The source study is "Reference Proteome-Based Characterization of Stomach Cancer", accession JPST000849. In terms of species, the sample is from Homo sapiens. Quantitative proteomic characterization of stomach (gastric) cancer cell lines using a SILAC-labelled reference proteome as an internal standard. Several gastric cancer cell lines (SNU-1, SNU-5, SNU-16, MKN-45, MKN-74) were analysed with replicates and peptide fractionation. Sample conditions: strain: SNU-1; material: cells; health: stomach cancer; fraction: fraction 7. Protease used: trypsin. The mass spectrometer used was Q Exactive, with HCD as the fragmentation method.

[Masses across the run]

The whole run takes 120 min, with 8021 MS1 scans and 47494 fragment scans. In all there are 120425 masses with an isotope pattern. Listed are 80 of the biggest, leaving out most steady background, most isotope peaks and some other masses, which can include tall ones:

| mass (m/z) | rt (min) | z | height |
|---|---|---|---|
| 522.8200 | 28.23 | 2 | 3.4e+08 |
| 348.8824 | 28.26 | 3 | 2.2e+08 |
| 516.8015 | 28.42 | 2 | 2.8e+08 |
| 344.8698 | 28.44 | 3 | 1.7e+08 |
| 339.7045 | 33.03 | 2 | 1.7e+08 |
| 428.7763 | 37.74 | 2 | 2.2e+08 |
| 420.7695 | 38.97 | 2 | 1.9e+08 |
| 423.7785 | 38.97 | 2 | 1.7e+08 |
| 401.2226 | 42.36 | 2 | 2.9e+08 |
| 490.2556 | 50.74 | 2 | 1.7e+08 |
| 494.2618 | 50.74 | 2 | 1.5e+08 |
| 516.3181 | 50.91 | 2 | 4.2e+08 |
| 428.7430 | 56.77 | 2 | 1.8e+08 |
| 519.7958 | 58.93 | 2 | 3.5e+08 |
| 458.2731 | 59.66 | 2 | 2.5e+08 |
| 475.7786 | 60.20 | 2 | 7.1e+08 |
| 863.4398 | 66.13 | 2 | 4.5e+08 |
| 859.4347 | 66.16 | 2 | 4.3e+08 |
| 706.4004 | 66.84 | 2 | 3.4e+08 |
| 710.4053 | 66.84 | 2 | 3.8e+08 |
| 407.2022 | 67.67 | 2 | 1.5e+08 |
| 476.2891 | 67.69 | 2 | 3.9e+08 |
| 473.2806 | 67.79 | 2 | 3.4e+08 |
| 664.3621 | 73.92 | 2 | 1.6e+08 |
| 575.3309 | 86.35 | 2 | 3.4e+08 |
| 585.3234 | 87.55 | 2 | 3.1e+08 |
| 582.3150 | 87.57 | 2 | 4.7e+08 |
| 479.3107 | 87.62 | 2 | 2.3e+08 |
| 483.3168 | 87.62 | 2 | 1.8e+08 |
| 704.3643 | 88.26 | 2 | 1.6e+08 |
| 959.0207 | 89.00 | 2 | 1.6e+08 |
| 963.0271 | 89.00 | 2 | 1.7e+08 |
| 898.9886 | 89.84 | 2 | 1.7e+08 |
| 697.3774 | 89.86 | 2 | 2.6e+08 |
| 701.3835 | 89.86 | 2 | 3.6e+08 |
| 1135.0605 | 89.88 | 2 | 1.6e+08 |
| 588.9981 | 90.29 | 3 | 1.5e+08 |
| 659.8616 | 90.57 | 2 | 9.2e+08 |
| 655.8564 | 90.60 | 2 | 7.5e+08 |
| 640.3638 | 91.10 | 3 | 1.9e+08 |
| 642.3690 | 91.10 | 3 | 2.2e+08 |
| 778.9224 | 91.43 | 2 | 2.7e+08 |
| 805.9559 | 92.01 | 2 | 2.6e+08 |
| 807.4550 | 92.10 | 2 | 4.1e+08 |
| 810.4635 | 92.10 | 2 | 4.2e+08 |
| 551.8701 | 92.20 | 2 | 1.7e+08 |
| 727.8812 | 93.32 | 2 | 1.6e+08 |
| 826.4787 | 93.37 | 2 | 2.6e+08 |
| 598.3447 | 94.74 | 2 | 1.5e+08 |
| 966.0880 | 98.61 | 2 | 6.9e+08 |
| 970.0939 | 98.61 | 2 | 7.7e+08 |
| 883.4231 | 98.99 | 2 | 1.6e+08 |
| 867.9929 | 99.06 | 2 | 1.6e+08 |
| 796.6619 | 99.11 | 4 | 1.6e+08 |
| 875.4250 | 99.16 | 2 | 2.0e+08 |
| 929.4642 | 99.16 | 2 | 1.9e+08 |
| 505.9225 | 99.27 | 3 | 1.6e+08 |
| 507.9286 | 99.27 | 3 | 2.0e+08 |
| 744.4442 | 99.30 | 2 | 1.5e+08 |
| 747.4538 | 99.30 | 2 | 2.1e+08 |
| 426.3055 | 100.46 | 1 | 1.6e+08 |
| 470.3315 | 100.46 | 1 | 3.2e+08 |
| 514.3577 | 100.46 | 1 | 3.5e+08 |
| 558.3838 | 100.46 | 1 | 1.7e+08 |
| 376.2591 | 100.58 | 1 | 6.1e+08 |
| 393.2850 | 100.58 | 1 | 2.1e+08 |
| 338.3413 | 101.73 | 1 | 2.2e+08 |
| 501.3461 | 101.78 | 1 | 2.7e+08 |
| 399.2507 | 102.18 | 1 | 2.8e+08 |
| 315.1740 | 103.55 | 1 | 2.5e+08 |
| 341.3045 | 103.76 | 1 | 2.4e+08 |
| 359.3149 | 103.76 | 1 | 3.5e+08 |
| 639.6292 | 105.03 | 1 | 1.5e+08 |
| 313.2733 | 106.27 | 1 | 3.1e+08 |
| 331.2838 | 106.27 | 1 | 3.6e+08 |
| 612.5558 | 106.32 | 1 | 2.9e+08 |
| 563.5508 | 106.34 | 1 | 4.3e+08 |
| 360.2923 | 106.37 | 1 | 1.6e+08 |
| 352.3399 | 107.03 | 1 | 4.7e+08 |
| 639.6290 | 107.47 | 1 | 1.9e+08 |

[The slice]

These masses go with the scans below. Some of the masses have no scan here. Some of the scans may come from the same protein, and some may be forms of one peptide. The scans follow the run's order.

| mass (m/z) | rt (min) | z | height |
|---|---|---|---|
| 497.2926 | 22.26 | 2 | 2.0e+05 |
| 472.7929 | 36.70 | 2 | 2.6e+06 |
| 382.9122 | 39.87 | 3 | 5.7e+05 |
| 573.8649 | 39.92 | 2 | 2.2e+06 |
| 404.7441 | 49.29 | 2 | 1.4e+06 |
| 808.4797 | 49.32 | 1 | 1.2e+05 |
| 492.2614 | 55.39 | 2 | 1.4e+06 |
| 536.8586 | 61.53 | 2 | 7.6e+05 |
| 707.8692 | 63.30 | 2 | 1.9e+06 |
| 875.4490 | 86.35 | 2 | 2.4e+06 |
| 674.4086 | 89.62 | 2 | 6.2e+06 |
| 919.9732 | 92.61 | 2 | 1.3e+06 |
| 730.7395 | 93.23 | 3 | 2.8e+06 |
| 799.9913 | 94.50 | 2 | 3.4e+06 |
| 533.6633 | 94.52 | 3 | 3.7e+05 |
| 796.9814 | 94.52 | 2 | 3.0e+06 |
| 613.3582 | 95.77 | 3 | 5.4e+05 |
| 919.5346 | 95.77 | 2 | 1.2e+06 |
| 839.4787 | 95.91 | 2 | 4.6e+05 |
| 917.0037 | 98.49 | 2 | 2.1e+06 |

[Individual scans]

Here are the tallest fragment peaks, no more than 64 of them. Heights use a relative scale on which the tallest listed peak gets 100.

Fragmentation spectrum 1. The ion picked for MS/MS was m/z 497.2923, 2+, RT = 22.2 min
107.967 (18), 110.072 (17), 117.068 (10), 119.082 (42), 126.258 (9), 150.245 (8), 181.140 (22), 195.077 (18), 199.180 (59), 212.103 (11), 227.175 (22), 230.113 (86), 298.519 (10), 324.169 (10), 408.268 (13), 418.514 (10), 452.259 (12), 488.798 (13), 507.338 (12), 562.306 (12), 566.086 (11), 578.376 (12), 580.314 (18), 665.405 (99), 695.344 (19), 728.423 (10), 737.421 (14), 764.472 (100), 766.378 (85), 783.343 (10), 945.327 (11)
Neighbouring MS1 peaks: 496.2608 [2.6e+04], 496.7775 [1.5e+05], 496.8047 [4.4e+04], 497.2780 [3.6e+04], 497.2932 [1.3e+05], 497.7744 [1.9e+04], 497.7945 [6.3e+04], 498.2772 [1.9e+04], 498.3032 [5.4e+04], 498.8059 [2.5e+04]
Suggested sequence: TQVSAVVQR[+6.0201] (prob. 0.99)
From: Tripartite motif-containing protein 16 (TRIM16, O95361)
Assigned peaks: y1 = 181.140, b2-18 = 212.103, b2 = 230.113, y3 = 408.268, y4 = 507.338, y5 = 578.376, y6 = 665.405, y7 = 764.472

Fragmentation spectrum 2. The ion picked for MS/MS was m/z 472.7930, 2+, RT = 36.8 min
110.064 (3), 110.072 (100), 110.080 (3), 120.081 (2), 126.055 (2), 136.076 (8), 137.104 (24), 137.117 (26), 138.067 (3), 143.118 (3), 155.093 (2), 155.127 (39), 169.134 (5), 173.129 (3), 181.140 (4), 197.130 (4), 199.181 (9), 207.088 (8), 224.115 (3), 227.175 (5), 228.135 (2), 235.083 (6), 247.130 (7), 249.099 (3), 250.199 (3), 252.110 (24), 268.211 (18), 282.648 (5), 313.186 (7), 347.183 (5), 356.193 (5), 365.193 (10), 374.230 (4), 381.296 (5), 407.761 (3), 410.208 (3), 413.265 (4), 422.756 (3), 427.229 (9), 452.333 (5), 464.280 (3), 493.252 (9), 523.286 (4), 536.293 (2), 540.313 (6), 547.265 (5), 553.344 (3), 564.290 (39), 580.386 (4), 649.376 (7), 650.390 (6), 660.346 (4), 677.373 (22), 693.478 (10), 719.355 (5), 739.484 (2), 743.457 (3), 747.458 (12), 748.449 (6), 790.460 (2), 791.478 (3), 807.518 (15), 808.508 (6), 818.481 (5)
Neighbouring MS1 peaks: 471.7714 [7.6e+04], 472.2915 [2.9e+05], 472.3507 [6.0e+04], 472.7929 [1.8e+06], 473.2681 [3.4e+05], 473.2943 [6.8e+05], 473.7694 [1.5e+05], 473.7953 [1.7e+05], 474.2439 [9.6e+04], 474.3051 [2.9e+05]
Suggested sequence: HNIQALLK[+8.0142] (prob. 0.99)
From: cAMP-dependent protein kinase type I-alpha regulatory subunit (PRKAR1A, P10644)
Assigned peaks: imm H = 110.072, y1-18 = 137.117, y1 = 155.127, internal LL-28 = 199.181, a2 = 224.115, internal LL = 227.175, internal NI = 228.135, b2-17 = 235.083, b4^2 = 247.130, y2-18 = 250.199, b2 = 252.110, y2 = 268.211, b5^2 = 282.648, internal IQA = 313.186, b3-18 = 347.183, internal NIQ = 356.193, b3 = 365.193, y3 = 381.296, internal NIQA = 427.229, y4 = 452.333, precursor-17^2 = 464.280, b4 = 493.252, a5 = 536.293, b5-17 = 547.265, b5 = 564.290, y5 = 580.386, a6 = 649.376, b6-17 = 660.346, b6 = 677.373, y6 = 693.478, b7 = 790.460, y7 = 807.518

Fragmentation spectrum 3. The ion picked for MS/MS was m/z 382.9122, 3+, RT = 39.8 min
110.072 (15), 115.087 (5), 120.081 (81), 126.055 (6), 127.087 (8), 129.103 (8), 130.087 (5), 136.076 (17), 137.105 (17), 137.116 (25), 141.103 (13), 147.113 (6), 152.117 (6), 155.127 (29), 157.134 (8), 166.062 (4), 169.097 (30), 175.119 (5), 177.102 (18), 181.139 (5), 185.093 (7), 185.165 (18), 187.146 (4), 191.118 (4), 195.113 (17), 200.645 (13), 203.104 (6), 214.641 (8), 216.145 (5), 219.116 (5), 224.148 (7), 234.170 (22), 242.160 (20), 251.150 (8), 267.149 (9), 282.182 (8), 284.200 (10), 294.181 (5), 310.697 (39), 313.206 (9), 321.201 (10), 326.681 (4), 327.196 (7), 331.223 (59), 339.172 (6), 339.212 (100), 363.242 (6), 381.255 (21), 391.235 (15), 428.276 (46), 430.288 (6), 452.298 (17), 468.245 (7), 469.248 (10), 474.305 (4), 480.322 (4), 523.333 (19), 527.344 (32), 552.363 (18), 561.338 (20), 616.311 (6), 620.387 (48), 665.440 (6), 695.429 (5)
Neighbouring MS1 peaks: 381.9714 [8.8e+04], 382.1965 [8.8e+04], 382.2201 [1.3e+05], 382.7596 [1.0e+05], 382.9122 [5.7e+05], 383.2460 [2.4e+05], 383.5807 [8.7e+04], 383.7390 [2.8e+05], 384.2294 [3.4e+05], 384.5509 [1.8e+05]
Suggested sequence: K[+8.0142]PPPVPALPSK[+8.0142] (prob. 0.99)
From: E3 ubiquitin/ISG15 ligase TRIM25 (TRIM25, Q14258)
Assigned peaks: y1-18 = 137.116, internal PA-28 = 141.103, y1 = 155.127, internal PA = 169.097, internal PS = 185.093, internal PP = 195.113, b4^2 = 214.641, y2-18 = 224.148, b2 = 234.170, y2 = 242.160, internal PAL = 282.182, internal PPV = 294.181, y6^2 = 310.697, y3-18 = 321.201, b3 = 331.223, y3 = 339.212, internal PPPV = 391.235, b4 = 428.276, y4 = 452.298, y5 = 523.333, b5 = 527.344, y6 = 620.387, b7 = 695.429

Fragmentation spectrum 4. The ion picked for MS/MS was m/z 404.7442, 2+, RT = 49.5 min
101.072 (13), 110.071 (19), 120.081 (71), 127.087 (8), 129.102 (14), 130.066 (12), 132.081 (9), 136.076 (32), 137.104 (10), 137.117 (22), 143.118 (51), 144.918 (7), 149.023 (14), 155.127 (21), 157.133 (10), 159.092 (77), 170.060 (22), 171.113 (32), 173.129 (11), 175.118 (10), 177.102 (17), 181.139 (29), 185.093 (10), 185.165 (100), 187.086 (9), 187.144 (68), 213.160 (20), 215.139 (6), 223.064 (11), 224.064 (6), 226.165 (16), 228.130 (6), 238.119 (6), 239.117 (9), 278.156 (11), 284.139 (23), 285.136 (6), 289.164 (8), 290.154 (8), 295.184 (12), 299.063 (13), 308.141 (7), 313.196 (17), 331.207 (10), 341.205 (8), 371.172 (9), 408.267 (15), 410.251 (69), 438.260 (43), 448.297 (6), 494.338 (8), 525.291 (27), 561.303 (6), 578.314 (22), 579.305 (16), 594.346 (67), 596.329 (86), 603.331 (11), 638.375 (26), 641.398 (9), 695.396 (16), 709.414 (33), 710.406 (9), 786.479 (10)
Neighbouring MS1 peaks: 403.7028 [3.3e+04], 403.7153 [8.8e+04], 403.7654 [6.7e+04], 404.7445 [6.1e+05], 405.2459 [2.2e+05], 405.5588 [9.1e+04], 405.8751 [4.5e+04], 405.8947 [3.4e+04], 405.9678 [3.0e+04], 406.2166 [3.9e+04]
Suggested sequence: LVWPSAK[+8.0142] (prob. 0.99)
From: MMS19 nucleotide excision repair protein homolog (MMS19, Q96T76)
Assigned peaks: y1-18 = 137.117, y1 = 155.127, imm W = 159.092, a2 = 185.165, b2 = 213.160, y2 = 226.165, y5-17^2 = 290.154, y3-18 = 295.184, y3 = 313.196, internal WPS = 371.172, y4 = 410.251, y5-18 = 578.314, y5-17 = 579.305, y5 = 596.329, y6 = 695.396

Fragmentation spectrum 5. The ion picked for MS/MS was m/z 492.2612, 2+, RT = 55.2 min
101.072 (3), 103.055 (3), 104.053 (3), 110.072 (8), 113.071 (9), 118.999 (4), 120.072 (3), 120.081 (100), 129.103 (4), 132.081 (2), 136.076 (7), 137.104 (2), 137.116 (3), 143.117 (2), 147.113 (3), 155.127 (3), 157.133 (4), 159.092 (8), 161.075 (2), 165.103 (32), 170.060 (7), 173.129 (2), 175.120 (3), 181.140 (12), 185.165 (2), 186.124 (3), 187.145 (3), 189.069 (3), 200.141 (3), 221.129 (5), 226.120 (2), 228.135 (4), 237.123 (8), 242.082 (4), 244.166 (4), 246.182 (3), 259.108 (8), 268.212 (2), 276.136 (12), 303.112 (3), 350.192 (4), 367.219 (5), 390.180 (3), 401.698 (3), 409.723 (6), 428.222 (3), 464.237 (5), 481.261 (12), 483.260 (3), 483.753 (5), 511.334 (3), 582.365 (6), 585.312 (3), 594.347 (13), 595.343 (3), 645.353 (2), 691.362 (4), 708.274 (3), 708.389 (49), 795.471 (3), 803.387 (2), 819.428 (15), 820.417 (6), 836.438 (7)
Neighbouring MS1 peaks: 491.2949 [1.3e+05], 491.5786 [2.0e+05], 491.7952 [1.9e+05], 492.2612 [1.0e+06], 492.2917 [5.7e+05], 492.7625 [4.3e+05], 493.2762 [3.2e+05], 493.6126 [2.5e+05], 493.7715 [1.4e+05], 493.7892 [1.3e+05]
Suggested sequence: FQNLNWR[+6.0201] (prob. 0.99)
From: Opioid growth factor receptor (OGFR, Q9NZT2)
Assigned peaks: imm Q = 101.072, imm F = 120.081, imm W = 159.092, y1 = 181.140, internal NL-28 = 200.141, internal NL = 228.135, b2-17 = 259.108, b2 = 276.136, y2-17 = 350.192, y2 = 367.219, b3 = 390.180, y3-17 = 464.237, y3 = 481.261, precursor-18^2 = 483.260, precursor-17^2 = 483.753, y4 = 594.347, y5-17 = 691.362, y5 = 708.389, b6 = 803.387, y6-17 = 819.428, y6 = 836.438

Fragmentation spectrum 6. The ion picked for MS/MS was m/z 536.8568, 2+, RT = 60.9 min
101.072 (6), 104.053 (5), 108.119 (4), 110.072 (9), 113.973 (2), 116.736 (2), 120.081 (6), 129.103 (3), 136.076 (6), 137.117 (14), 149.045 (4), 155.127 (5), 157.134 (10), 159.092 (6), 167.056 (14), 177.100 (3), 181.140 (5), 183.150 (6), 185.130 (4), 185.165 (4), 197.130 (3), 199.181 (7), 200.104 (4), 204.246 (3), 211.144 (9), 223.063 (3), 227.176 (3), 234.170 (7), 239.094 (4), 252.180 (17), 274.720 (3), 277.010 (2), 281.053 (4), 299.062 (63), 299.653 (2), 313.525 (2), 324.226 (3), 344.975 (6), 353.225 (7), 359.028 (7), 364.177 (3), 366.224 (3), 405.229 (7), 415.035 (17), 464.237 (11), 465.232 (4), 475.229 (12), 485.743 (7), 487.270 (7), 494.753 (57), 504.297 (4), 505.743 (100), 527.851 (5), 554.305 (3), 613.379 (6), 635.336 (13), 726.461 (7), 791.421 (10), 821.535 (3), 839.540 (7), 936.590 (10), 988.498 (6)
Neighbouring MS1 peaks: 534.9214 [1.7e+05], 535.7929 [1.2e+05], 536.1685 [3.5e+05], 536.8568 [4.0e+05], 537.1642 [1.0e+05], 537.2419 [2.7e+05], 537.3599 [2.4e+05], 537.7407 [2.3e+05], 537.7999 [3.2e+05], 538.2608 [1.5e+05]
Suggested sequence: K[+8.0142]PLIIFTPK[+8.0142] (prob. 0.80) or anything else (prob. 0.20)
From: 2-oxoglutarate dehydrogenase complex component E1 (OGDH, Q02218) (or a close relative), if the peptide is right
Assigned peaks: imm F = 120.081, y1-18 = 137.117, y1 = 155.127, b2 = 234.170, y2 = 252.180, y3 = 353.225, precursor-18^2 = 527.851, y5 = 613.379, y6 = 726.461, b7 = 821.535, y7 = 839.540, y8 = 936.590

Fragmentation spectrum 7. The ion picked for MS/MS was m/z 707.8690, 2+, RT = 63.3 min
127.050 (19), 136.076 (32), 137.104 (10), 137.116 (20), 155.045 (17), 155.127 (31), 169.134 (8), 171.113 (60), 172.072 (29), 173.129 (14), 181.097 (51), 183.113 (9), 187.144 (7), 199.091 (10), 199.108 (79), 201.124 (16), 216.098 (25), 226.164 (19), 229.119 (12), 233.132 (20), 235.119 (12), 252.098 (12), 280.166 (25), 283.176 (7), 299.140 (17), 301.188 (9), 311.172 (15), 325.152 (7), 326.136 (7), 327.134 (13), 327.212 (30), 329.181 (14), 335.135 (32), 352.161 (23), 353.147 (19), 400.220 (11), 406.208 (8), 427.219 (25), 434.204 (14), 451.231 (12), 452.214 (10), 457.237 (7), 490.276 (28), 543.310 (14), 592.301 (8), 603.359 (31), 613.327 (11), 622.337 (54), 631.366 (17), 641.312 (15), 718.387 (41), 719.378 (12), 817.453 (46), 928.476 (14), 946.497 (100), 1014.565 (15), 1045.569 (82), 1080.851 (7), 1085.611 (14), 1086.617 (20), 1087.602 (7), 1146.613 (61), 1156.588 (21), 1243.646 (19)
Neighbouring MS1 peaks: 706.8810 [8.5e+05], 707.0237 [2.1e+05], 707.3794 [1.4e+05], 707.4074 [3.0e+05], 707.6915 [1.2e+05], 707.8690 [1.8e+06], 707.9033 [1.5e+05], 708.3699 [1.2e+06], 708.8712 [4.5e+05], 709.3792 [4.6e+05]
Suggested sequence: GNPTVEVDLYTAK[+8.0142] (prob. 0.99)
From: Gamma-enolase (ENO2, P09104)
Assigned peaks: imm Y = 136.076, y1-18 = 137.116, b2-17 = 155.045, y1 = 155.127, internal PT-28 = 171.113, b2 = 172.072, internal TV-28 = 173.129, internal PT-18 = 181.097, internal TV-18 = 183.113, internal PT = 199.108, internal TV = 201.124, y2 = 226.164, internal VE = 229.119, b3-17 = 252.098, y3 = 327.212, b4-18 = 352.161, b4-17 = 353.147, internal PTVE = 427.219, b5-18 = 451.231, b5-17 = 452.214, y4 = 490.276, y5 = 603.359, y11-18^2 = 613.327, y11^2 = 622.337, internal PTVEVD = 641.312, y6 = 718.387, y7 = 817.453, y8 = 946.497, y9 = 1045.569, y10 = 1146.613

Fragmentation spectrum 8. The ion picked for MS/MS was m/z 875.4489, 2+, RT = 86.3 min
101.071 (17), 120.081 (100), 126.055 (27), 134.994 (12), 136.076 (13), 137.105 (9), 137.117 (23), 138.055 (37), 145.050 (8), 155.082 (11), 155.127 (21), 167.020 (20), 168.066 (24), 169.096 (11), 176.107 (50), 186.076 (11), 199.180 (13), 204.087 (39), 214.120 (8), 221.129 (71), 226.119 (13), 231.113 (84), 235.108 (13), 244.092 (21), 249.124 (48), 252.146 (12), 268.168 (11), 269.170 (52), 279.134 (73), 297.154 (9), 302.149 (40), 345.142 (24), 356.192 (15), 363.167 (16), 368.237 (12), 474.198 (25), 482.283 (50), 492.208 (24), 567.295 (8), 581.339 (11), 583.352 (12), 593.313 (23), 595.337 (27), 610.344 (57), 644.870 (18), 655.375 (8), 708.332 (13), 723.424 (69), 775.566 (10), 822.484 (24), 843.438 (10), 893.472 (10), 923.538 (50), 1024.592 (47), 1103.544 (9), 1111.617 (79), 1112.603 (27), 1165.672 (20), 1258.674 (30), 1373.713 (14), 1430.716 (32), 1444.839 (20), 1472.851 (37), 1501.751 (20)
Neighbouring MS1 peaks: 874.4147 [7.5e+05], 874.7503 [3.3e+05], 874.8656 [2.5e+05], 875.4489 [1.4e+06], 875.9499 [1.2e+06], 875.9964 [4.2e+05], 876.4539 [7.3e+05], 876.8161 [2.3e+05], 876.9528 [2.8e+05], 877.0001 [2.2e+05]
Suggested sequence: FTAGDFSTTVIQNVNK[+8.0142] (prob. 0.99)
From: V-type proton ATPase subunit D (ATP6V1D, Q9Y5K8)
Assigned peaks: imm Q = 101.071, imm F = 120.081, y1-18 = 137.117, y1 = 155.127, internal NV = 214.120, a2 = 221.129, b2-18 = 231.113, internal FS = 235.108, internal AGD = 244.092, b2 = 249.124, y2-17 = 252.146, y2 = 269.170, b3-18 = 302.149, internal TAGD = 345.142, internal IQN = 356.192, y3 = 368.237, b5-18 = 474.198, y4 = 482.283, b5 = 492.208, y5-17 = 593.313, y5 = 610.344, y6 = 723.424, y7 = 822.484, y8 = 923.538, y9 = 1024.592, y10 = 1111.617, y11 = 1258.674, y12 = 1373.713, y13 = 1430.716, y14 = 1501.751

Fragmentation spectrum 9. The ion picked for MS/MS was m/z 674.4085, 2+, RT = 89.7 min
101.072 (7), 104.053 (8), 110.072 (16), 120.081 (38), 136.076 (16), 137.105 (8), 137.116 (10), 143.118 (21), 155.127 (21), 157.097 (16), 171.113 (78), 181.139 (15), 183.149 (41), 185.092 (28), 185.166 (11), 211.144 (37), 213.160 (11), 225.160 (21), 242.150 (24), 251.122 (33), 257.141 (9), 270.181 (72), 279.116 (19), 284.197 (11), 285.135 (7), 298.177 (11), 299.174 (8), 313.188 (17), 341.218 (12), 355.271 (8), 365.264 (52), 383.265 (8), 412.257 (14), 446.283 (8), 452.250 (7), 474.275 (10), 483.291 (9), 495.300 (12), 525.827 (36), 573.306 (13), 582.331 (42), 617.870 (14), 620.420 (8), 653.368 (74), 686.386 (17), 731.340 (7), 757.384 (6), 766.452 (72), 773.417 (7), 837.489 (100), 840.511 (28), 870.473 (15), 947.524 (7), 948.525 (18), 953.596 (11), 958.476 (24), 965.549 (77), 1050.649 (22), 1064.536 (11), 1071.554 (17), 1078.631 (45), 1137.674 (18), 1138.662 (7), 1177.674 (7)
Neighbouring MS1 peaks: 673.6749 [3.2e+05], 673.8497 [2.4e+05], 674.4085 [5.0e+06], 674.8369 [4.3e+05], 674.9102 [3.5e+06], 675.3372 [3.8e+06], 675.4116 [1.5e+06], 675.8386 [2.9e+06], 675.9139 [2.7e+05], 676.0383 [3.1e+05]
Suggested sequence: IPSPLGYAAIPIK[+8.0142] (prob. 0.99)
From: Ribosomal RNA-processing protein 7 homolog A (RRP7A, Q9Y3A4)
Assigned peaks: imm Y = 136.076, y1-18 = 137.116, y1 = 155.127, a2 = 183.149, b2 = 211.144, a3 = 270.181, b3 = 298.177, y3 = 365.264, internal PSPLG = 452.250, y10^2 = 525.827, internal PLGYAA = 573.306, y12^2 = 617.870, y6 = 620.420, y7-17 = 766.452, y8 = 840.511, b9 = 870.473, y9 = 953.596, b10-18 = 965.549, y10 = 1050.649, y11 = 1137.674

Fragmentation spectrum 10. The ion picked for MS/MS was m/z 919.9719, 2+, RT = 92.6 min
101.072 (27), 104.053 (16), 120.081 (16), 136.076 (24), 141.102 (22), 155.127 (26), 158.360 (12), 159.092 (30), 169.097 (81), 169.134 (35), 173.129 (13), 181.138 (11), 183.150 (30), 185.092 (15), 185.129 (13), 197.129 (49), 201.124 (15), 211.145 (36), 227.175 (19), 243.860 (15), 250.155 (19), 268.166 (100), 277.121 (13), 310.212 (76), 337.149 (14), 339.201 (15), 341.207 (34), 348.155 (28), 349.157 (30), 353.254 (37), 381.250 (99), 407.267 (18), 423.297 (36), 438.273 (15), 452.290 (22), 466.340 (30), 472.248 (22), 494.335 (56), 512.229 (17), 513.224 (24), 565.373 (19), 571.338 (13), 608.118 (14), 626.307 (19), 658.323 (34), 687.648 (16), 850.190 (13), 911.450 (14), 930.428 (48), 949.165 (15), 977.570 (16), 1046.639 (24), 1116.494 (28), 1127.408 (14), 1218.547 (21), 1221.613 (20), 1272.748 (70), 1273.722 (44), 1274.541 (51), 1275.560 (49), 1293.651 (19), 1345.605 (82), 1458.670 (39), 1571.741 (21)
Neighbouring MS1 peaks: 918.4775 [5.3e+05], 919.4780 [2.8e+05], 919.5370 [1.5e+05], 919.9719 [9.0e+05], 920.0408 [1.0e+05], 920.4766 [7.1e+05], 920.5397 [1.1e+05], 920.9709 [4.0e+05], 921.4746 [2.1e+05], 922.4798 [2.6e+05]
Suggested sequence: APVLLAGTADGNTWMWK[+8.0142] (prob. 0.99)
From: Angio-associated migratory cell protein (AAMP, Q13685)
Assigned peaks: imm M = 104.053, a2 = 141.102, y1 = 155.127, imm W = 159.092, b2 = 169.097, internal PV-28 = 169.134, internal LA = 185.129, internal PV = 197.129, internal LL = 227.175, b3-18 = 250.155, b3 = 268.166, internal PVL = 310.212, y2 = 341.207, a4 = 353.254, b4 = 381.250, internal PVLL = 423.297, a5 = 466.340, y3 = 472.248, b5 = 494.335, b6 = 565.373, y4 = 658.323, precursor-17^2 = 911.450, y7 = 930.428, y9 = 1116.494, y12 = 1345.605

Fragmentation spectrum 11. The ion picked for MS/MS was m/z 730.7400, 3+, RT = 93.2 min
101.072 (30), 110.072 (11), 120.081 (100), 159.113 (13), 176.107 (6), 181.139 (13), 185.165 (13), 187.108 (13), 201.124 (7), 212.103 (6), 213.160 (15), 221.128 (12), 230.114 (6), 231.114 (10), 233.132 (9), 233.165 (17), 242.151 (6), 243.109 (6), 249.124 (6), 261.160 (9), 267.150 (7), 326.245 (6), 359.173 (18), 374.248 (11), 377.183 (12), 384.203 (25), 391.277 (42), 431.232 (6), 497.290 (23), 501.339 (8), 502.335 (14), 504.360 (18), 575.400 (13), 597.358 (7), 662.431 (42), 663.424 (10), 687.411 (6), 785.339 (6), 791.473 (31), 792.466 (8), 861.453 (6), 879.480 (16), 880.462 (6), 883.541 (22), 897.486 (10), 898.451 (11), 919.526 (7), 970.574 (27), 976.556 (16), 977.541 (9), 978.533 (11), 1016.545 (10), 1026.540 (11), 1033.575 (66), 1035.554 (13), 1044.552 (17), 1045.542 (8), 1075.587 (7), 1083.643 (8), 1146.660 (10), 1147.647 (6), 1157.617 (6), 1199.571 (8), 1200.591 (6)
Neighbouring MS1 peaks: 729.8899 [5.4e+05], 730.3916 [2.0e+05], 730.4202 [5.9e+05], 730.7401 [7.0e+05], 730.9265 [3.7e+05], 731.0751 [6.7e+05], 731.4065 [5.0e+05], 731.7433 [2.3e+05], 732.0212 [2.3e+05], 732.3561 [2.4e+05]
Suggested sequence: VFHLPTTTFIGGQESALPLR[+6.0201] (prob. 0.99)
From: 2-oxoglutarate dehydrogenase complex component E1 (OGDH, Q02218)
Assigned peaks: imm Q = 101.072, imm H = 110.072, imm F = 120.081, y1 = 181.139, internal TF-28 = 221.128, internal TF-18 = 231.114, internal FI-28 = 233.165, internal GGQ = 243.109, internal TF = 249.124, internal FI = 261.160, y3-17 = 374.248, b3 = 384.203, y3 = 391.277, b4 = 497.290, y4 = 504.360, y5 = 575.400, y6 = 662.431, y7 = 791.473, b8-18 = 879.480, b8 = 897.486, y8 = 919.526, y9 = 976.556, y10-17 = 1016.545, b9-18 = 1026.540, y10 = 1033.575, b9 = 1044.552, y11 = 1146.660

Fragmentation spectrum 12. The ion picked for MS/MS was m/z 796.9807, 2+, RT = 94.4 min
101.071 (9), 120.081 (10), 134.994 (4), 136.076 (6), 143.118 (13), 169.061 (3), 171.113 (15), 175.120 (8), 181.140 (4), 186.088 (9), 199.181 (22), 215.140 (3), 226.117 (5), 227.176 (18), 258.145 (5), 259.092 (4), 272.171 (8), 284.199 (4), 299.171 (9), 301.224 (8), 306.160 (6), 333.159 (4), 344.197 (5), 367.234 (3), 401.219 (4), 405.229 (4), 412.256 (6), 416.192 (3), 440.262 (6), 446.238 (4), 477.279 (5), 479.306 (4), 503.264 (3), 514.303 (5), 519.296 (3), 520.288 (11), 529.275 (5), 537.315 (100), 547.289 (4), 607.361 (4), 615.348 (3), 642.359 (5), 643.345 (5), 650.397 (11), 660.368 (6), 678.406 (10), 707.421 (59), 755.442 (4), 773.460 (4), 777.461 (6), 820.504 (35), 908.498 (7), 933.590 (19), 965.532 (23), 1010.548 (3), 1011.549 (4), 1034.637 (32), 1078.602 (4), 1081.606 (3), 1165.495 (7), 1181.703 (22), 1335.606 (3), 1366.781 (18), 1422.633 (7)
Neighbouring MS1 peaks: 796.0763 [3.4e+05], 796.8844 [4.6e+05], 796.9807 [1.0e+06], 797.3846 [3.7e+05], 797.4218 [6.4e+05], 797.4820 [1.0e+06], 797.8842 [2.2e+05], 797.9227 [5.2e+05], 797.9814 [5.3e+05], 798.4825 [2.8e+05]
Suggested sequence: LLGQFTLIGIPPAPR (prob. 0.99)
From: Stress-70 protein, mitochondrial (HSPA9, P38646)
Assigned peaks: imm Q = 101.071, imm F = 120.081, internal LG-28 = 143.118, internal LG = 171.113, y1 = 175.120, internal GQ = 186.088, a2 = 199.181, internal TL = 215.140, b2 = 227.176, y2 = 272.171, b3 = 284.199, internal LGQ = 299.171, internal GQF = 333.159, b4 = 412.256, y4 = 440.262, internal LGQF = 446.238, y5-17 = 520.288, y5 = 537.315, b6-18 = 642.359, b6-17 = 643.345, y6 = 650.397, b6 = 660.368, y7 = 707.421, b7-18 = 755.442, b7 = 773.460, y8 = 820.504, y9 = 933.590, y10 = 1034.637, y11 = 1181.703, y13 = 1366.781

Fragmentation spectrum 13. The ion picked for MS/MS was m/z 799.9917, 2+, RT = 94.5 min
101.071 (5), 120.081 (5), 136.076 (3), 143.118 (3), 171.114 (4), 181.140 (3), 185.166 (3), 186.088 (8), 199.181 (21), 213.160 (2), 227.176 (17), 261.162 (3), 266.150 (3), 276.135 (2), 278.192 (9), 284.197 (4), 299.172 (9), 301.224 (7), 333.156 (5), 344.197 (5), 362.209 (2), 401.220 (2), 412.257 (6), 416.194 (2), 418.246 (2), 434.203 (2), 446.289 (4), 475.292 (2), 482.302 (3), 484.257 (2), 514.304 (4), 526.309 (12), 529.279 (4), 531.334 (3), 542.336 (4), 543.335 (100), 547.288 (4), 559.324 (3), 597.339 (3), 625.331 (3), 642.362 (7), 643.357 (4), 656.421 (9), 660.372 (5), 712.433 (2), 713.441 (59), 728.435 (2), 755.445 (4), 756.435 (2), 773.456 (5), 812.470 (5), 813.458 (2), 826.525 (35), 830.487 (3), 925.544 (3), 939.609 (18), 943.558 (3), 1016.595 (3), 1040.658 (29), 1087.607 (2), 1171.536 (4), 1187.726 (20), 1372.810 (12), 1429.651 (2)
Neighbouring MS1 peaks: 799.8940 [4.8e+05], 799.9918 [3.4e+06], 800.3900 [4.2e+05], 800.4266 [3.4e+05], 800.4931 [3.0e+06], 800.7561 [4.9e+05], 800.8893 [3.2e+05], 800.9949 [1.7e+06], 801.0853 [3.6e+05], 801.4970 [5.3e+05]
Against scan 12, this peptide measures about 6.02 Da heavier. Recurring here: that scan's b2, b3, b4, b6 and b7. Shifted by that mass: scan 12's y1 to 181.140, y2 to 278.192, y5 to 543.335, y6 to 656.421, y7 to 713.441.
Suggested sequence: LLGQFTLIGIPPAPR[+6.0201] (prob. 0.99)
From: Stress-70 protein, mitochondrial (HSPA9, P38646)
Assigned peaks: imm Q = 101.071, imm F = 120.081, internal LG-28 = 143.118, internal LG = 171.114, y1 = 181.140, internal GQ = 186.088, a2 = 199.181, b2 = 227.176, y2-17 = 261.162, internal PPA = 266.150, internal QF = 276.135, y2 = 278.192, b3 = 284.197, internal LGQ = 299.172, internal GQF = 333.156, internal FTL-18 = 344.197, internal FTL = 362.209, b4 = 412.257, internal GQFT = 434.203, internal FTLI = 475.292, y5-17 = 526.309, a5 = 531.334, y5 = 543.335, b5 = 559.324, b6-18 = 642.362, y6 = 656.421, b6 = 660.372, y7 = 713.441, b7-18 = 755.445, b7-17 = 756.435, b7 = 773.456, y8 = 826.525, b9-18 = 925.544, y9 = 939.609, b9 = 943.558, y10 = 1040.658, y11 = 1187.726, y13 = 1372.810

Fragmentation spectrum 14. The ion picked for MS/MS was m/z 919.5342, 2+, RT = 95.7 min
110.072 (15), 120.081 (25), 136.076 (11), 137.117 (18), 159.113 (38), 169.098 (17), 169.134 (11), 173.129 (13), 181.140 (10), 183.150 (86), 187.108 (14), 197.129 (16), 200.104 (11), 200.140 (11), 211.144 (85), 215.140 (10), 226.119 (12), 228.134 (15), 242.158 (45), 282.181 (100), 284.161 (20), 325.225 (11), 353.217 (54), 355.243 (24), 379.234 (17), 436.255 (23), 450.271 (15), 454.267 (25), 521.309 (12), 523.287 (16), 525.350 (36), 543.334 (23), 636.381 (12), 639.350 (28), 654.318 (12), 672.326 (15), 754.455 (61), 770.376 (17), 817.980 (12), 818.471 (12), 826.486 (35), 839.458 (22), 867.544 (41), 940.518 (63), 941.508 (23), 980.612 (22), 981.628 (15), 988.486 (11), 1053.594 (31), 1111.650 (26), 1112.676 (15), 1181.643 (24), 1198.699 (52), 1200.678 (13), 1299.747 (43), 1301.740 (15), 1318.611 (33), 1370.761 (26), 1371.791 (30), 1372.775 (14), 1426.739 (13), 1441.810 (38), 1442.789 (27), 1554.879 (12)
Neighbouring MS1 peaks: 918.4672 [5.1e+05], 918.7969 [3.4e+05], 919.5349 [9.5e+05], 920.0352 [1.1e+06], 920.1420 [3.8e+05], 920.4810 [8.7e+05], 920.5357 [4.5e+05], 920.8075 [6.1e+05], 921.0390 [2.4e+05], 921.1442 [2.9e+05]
Suggested sequence: SVPLAATSMLITQGLISK[+8.0142] (prob. 0.99)
From: OCIA domain-containing protein 1 (OCIAD1, Q9NX40)
Assigned peaks: y1-18 = 137.117, a2 = 159.113, b2-18 = 169.098, b2 = 187.108, y2 = 242.158, internal PLA = 282.181, b3 = 284.161, internal PLAA = 353.217, y3 = 355.243, b4-18 = 379.234, b5-18 = 450.271, internal PLAAT = 454.267, b6-18 = 521.309, y5 = 525.350, y6-17 = 636.381, y7 = 754.455, y16-17^2 = 817.980, y16^2 = 826.486, y8 = 867.544, y9 = 980.612, y10 = 1111.650, y11 = 1198.699, y12 = 1299.747, b14 = 1370.761, y14 = 1441.810, y15 = 1554.879

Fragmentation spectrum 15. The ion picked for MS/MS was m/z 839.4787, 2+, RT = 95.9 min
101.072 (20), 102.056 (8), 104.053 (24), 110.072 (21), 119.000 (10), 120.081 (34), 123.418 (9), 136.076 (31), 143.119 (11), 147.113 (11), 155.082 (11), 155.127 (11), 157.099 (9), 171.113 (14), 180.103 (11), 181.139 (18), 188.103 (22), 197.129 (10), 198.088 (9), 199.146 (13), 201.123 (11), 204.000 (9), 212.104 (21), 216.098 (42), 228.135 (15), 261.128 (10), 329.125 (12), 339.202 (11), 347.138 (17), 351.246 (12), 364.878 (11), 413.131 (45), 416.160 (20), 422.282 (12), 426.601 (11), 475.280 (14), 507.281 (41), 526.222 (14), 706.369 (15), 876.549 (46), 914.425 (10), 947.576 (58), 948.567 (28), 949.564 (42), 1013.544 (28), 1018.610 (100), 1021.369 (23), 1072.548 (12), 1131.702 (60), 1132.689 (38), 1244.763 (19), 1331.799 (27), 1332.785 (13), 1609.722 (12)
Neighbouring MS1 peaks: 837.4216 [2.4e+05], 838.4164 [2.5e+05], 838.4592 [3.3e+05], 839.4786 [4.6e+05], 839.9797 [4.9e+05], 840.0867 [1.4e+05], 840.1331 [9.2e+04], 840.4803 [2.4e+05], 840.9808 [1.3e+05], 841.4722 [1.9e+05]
Suggested sequence: NTMSLLAANNLLAGLR[+6.0201] (prob. 0.99)
From: Glyoxylate reductase/hydroxypyruvate reductase (GRHPR, Q9UBQ7)
Assigned peaks: imm M = 104.053, internal GL-28 = 143.119, internal GL = 171.113, y1 = 181.139, a2 = 188.103, b2-18 = 198.088, internal SL = 201.123, b2 = 216.098, internal NL = 228.135, b3-18 = 329.125, b3 = 347.138, y3 = 351.246, b4-18 = 416.160, y4 = 422.282, y8 = 876.549, y9 = 947.576, y10 = 1018.610, y11 = 1131.702, y12 = 1244.763, y13 = 1331.799

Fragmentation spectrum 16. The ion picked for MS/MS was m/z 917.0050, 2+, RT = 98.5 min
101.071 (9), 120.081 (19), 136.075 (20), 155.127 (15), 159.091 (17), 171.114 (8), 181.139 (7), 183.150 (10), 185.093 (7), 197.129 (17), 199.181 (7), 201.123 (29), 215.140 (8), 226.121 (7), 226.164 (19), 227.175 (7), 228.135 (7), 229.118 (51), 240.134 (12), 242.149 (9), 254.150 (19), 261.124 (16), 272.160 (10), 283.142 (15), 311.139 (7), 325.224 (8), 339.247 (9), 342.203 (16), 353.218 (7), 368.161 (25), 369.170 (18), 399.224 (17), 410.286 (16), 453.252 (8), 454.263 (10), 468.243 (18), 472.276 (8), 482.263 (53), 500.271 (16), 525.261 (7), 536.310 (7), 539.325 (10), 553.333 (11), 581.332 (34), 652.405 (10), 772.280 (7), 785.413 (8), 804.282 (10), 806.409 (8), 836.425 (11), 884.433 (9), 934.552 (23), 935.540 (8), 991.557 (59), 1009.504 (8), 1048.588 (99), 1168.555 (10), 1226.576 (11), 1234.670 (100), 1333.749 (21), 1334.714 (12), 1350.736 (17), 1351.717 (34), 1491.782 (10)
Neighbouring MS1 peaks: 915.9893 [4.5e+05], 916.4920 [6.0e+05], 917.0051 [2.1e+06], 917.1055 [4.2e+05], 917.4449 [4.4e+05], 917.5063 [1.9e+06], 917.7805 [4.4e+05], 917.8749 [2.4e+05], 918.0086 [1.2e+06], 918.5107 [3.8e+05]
Suggested sequence: DLLGTVWGGPANLEAIAK[+8.0142] (prob. 0.99)
From: Ethylmalonyl-CoA decarboxylase (ECHDC1, Q9NTX5)
Assigned peaks: y1 = 155.127, imm W = 159.091, internal LG = 171.114, internal LL-28 = 199.181, a2 = 201.123, internal GPA = 226.121, y2 = 226.164, internal LL = 227.175, internal NL = 228.135, b2 = 229.118, internal LGT-18 = 254.150, internal LGT = 272.160, internal PAN = 283.142, y3 = 339.247, b3 = 342.203, b4 = 399.224, y4 = 410.286, a5 = 472.276, b5-18 = 482.263, b5 = 500.271, y5 = 539.325, b6-18 = 581.332, y6 = 652.405, b7 = 785.413, y9 = 934.552, y10 = 991.557, y11 = 1048.588, y12 = 1234.670, y13 = 1333.749, y15 = 1491.782

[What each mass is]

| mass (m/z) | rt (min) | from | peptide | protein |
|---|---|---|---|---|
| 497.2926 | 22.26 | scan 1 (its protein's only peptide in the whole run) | TQVSAVVQR[+6.0201] | TRIM16 (rests on one peptide) |
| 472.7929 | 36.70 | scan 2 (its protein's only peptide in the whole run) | HNIQALLK[+8.0142] | PRKAR1A (rests on one peptide) |
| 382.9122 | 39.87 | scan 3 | K[+8.0142]PPPVPALPSK[+8.0142] | TRIM25 |
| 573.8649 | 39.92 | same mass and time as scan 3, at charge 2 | K[+8.0142]PPPVPALPSK[+8.0142] | TRIM25 |
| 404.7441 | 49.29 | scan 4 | LVWPSAK[+8.0142] | MMS19 |
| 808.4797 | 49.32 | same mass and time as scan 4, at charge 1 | LVWPSAK[+8.0142] | MMS19 |
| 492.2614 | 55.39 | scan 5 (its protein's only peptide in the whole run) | FQNLNWR[+6.0201] | OGFR (rests on one peptide) |
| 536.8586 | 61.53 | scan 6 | K[+8.0142]PLIIFTPK[+8.0142] (uncertain) | OGDH (or a close relative), if the peptide is right |
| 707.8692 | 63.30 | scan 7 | GNPTVEVDLYTAK[+8.0142] | ENO2 |
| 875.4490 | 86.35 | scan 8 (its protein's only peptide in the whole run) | FTAGDFSTTVIQNVNK[+8.0142] | ATP6V1D (rests on one peptide) |
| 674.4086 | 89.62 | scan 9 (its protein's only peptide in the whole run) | IPSPLGYAAIPIK[+8.0142] | RRP7A (rests on one peptide) |
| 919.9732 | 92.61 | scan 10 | APVLLAGTADGNTWMWK[+8.0142] | AAMP |
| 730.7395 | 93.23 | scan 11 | VFHLPTTTFIGGQESALPLR[+6.0201] | OGDH |
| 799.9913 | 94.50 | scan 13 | LLGQFTLIGIPPAPR[+6.0201] | HSPA9 |
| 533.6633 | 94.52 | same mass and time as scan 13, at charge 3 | LLGQFTLIGIPPAPR[+6.0201] | HSPA9 |
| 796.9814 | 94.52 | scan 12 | LLGQFTLIGIPPAPR | HSPA9 |
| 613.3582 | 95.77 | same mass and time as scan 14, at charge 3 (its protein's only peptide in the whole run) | SVPLAATSMLITQGLISK[+8.0142] | OCIAD1 (rests on one peptide) |
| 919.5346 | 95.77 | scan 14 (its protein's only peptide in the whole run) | SVPLAATSMLITQGLISK[+8.0142] | OCIAD1 (rests on one peptide) |
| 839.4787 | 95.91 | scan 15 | NTMSLLAANNLLAGLR[+6.0201] | GRHPR |
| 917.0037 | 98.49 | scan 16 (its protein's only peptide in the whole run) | DLLGTVWGGPANLEAIAK[+8.0142] | ECHDC1 (rests on one peptide) |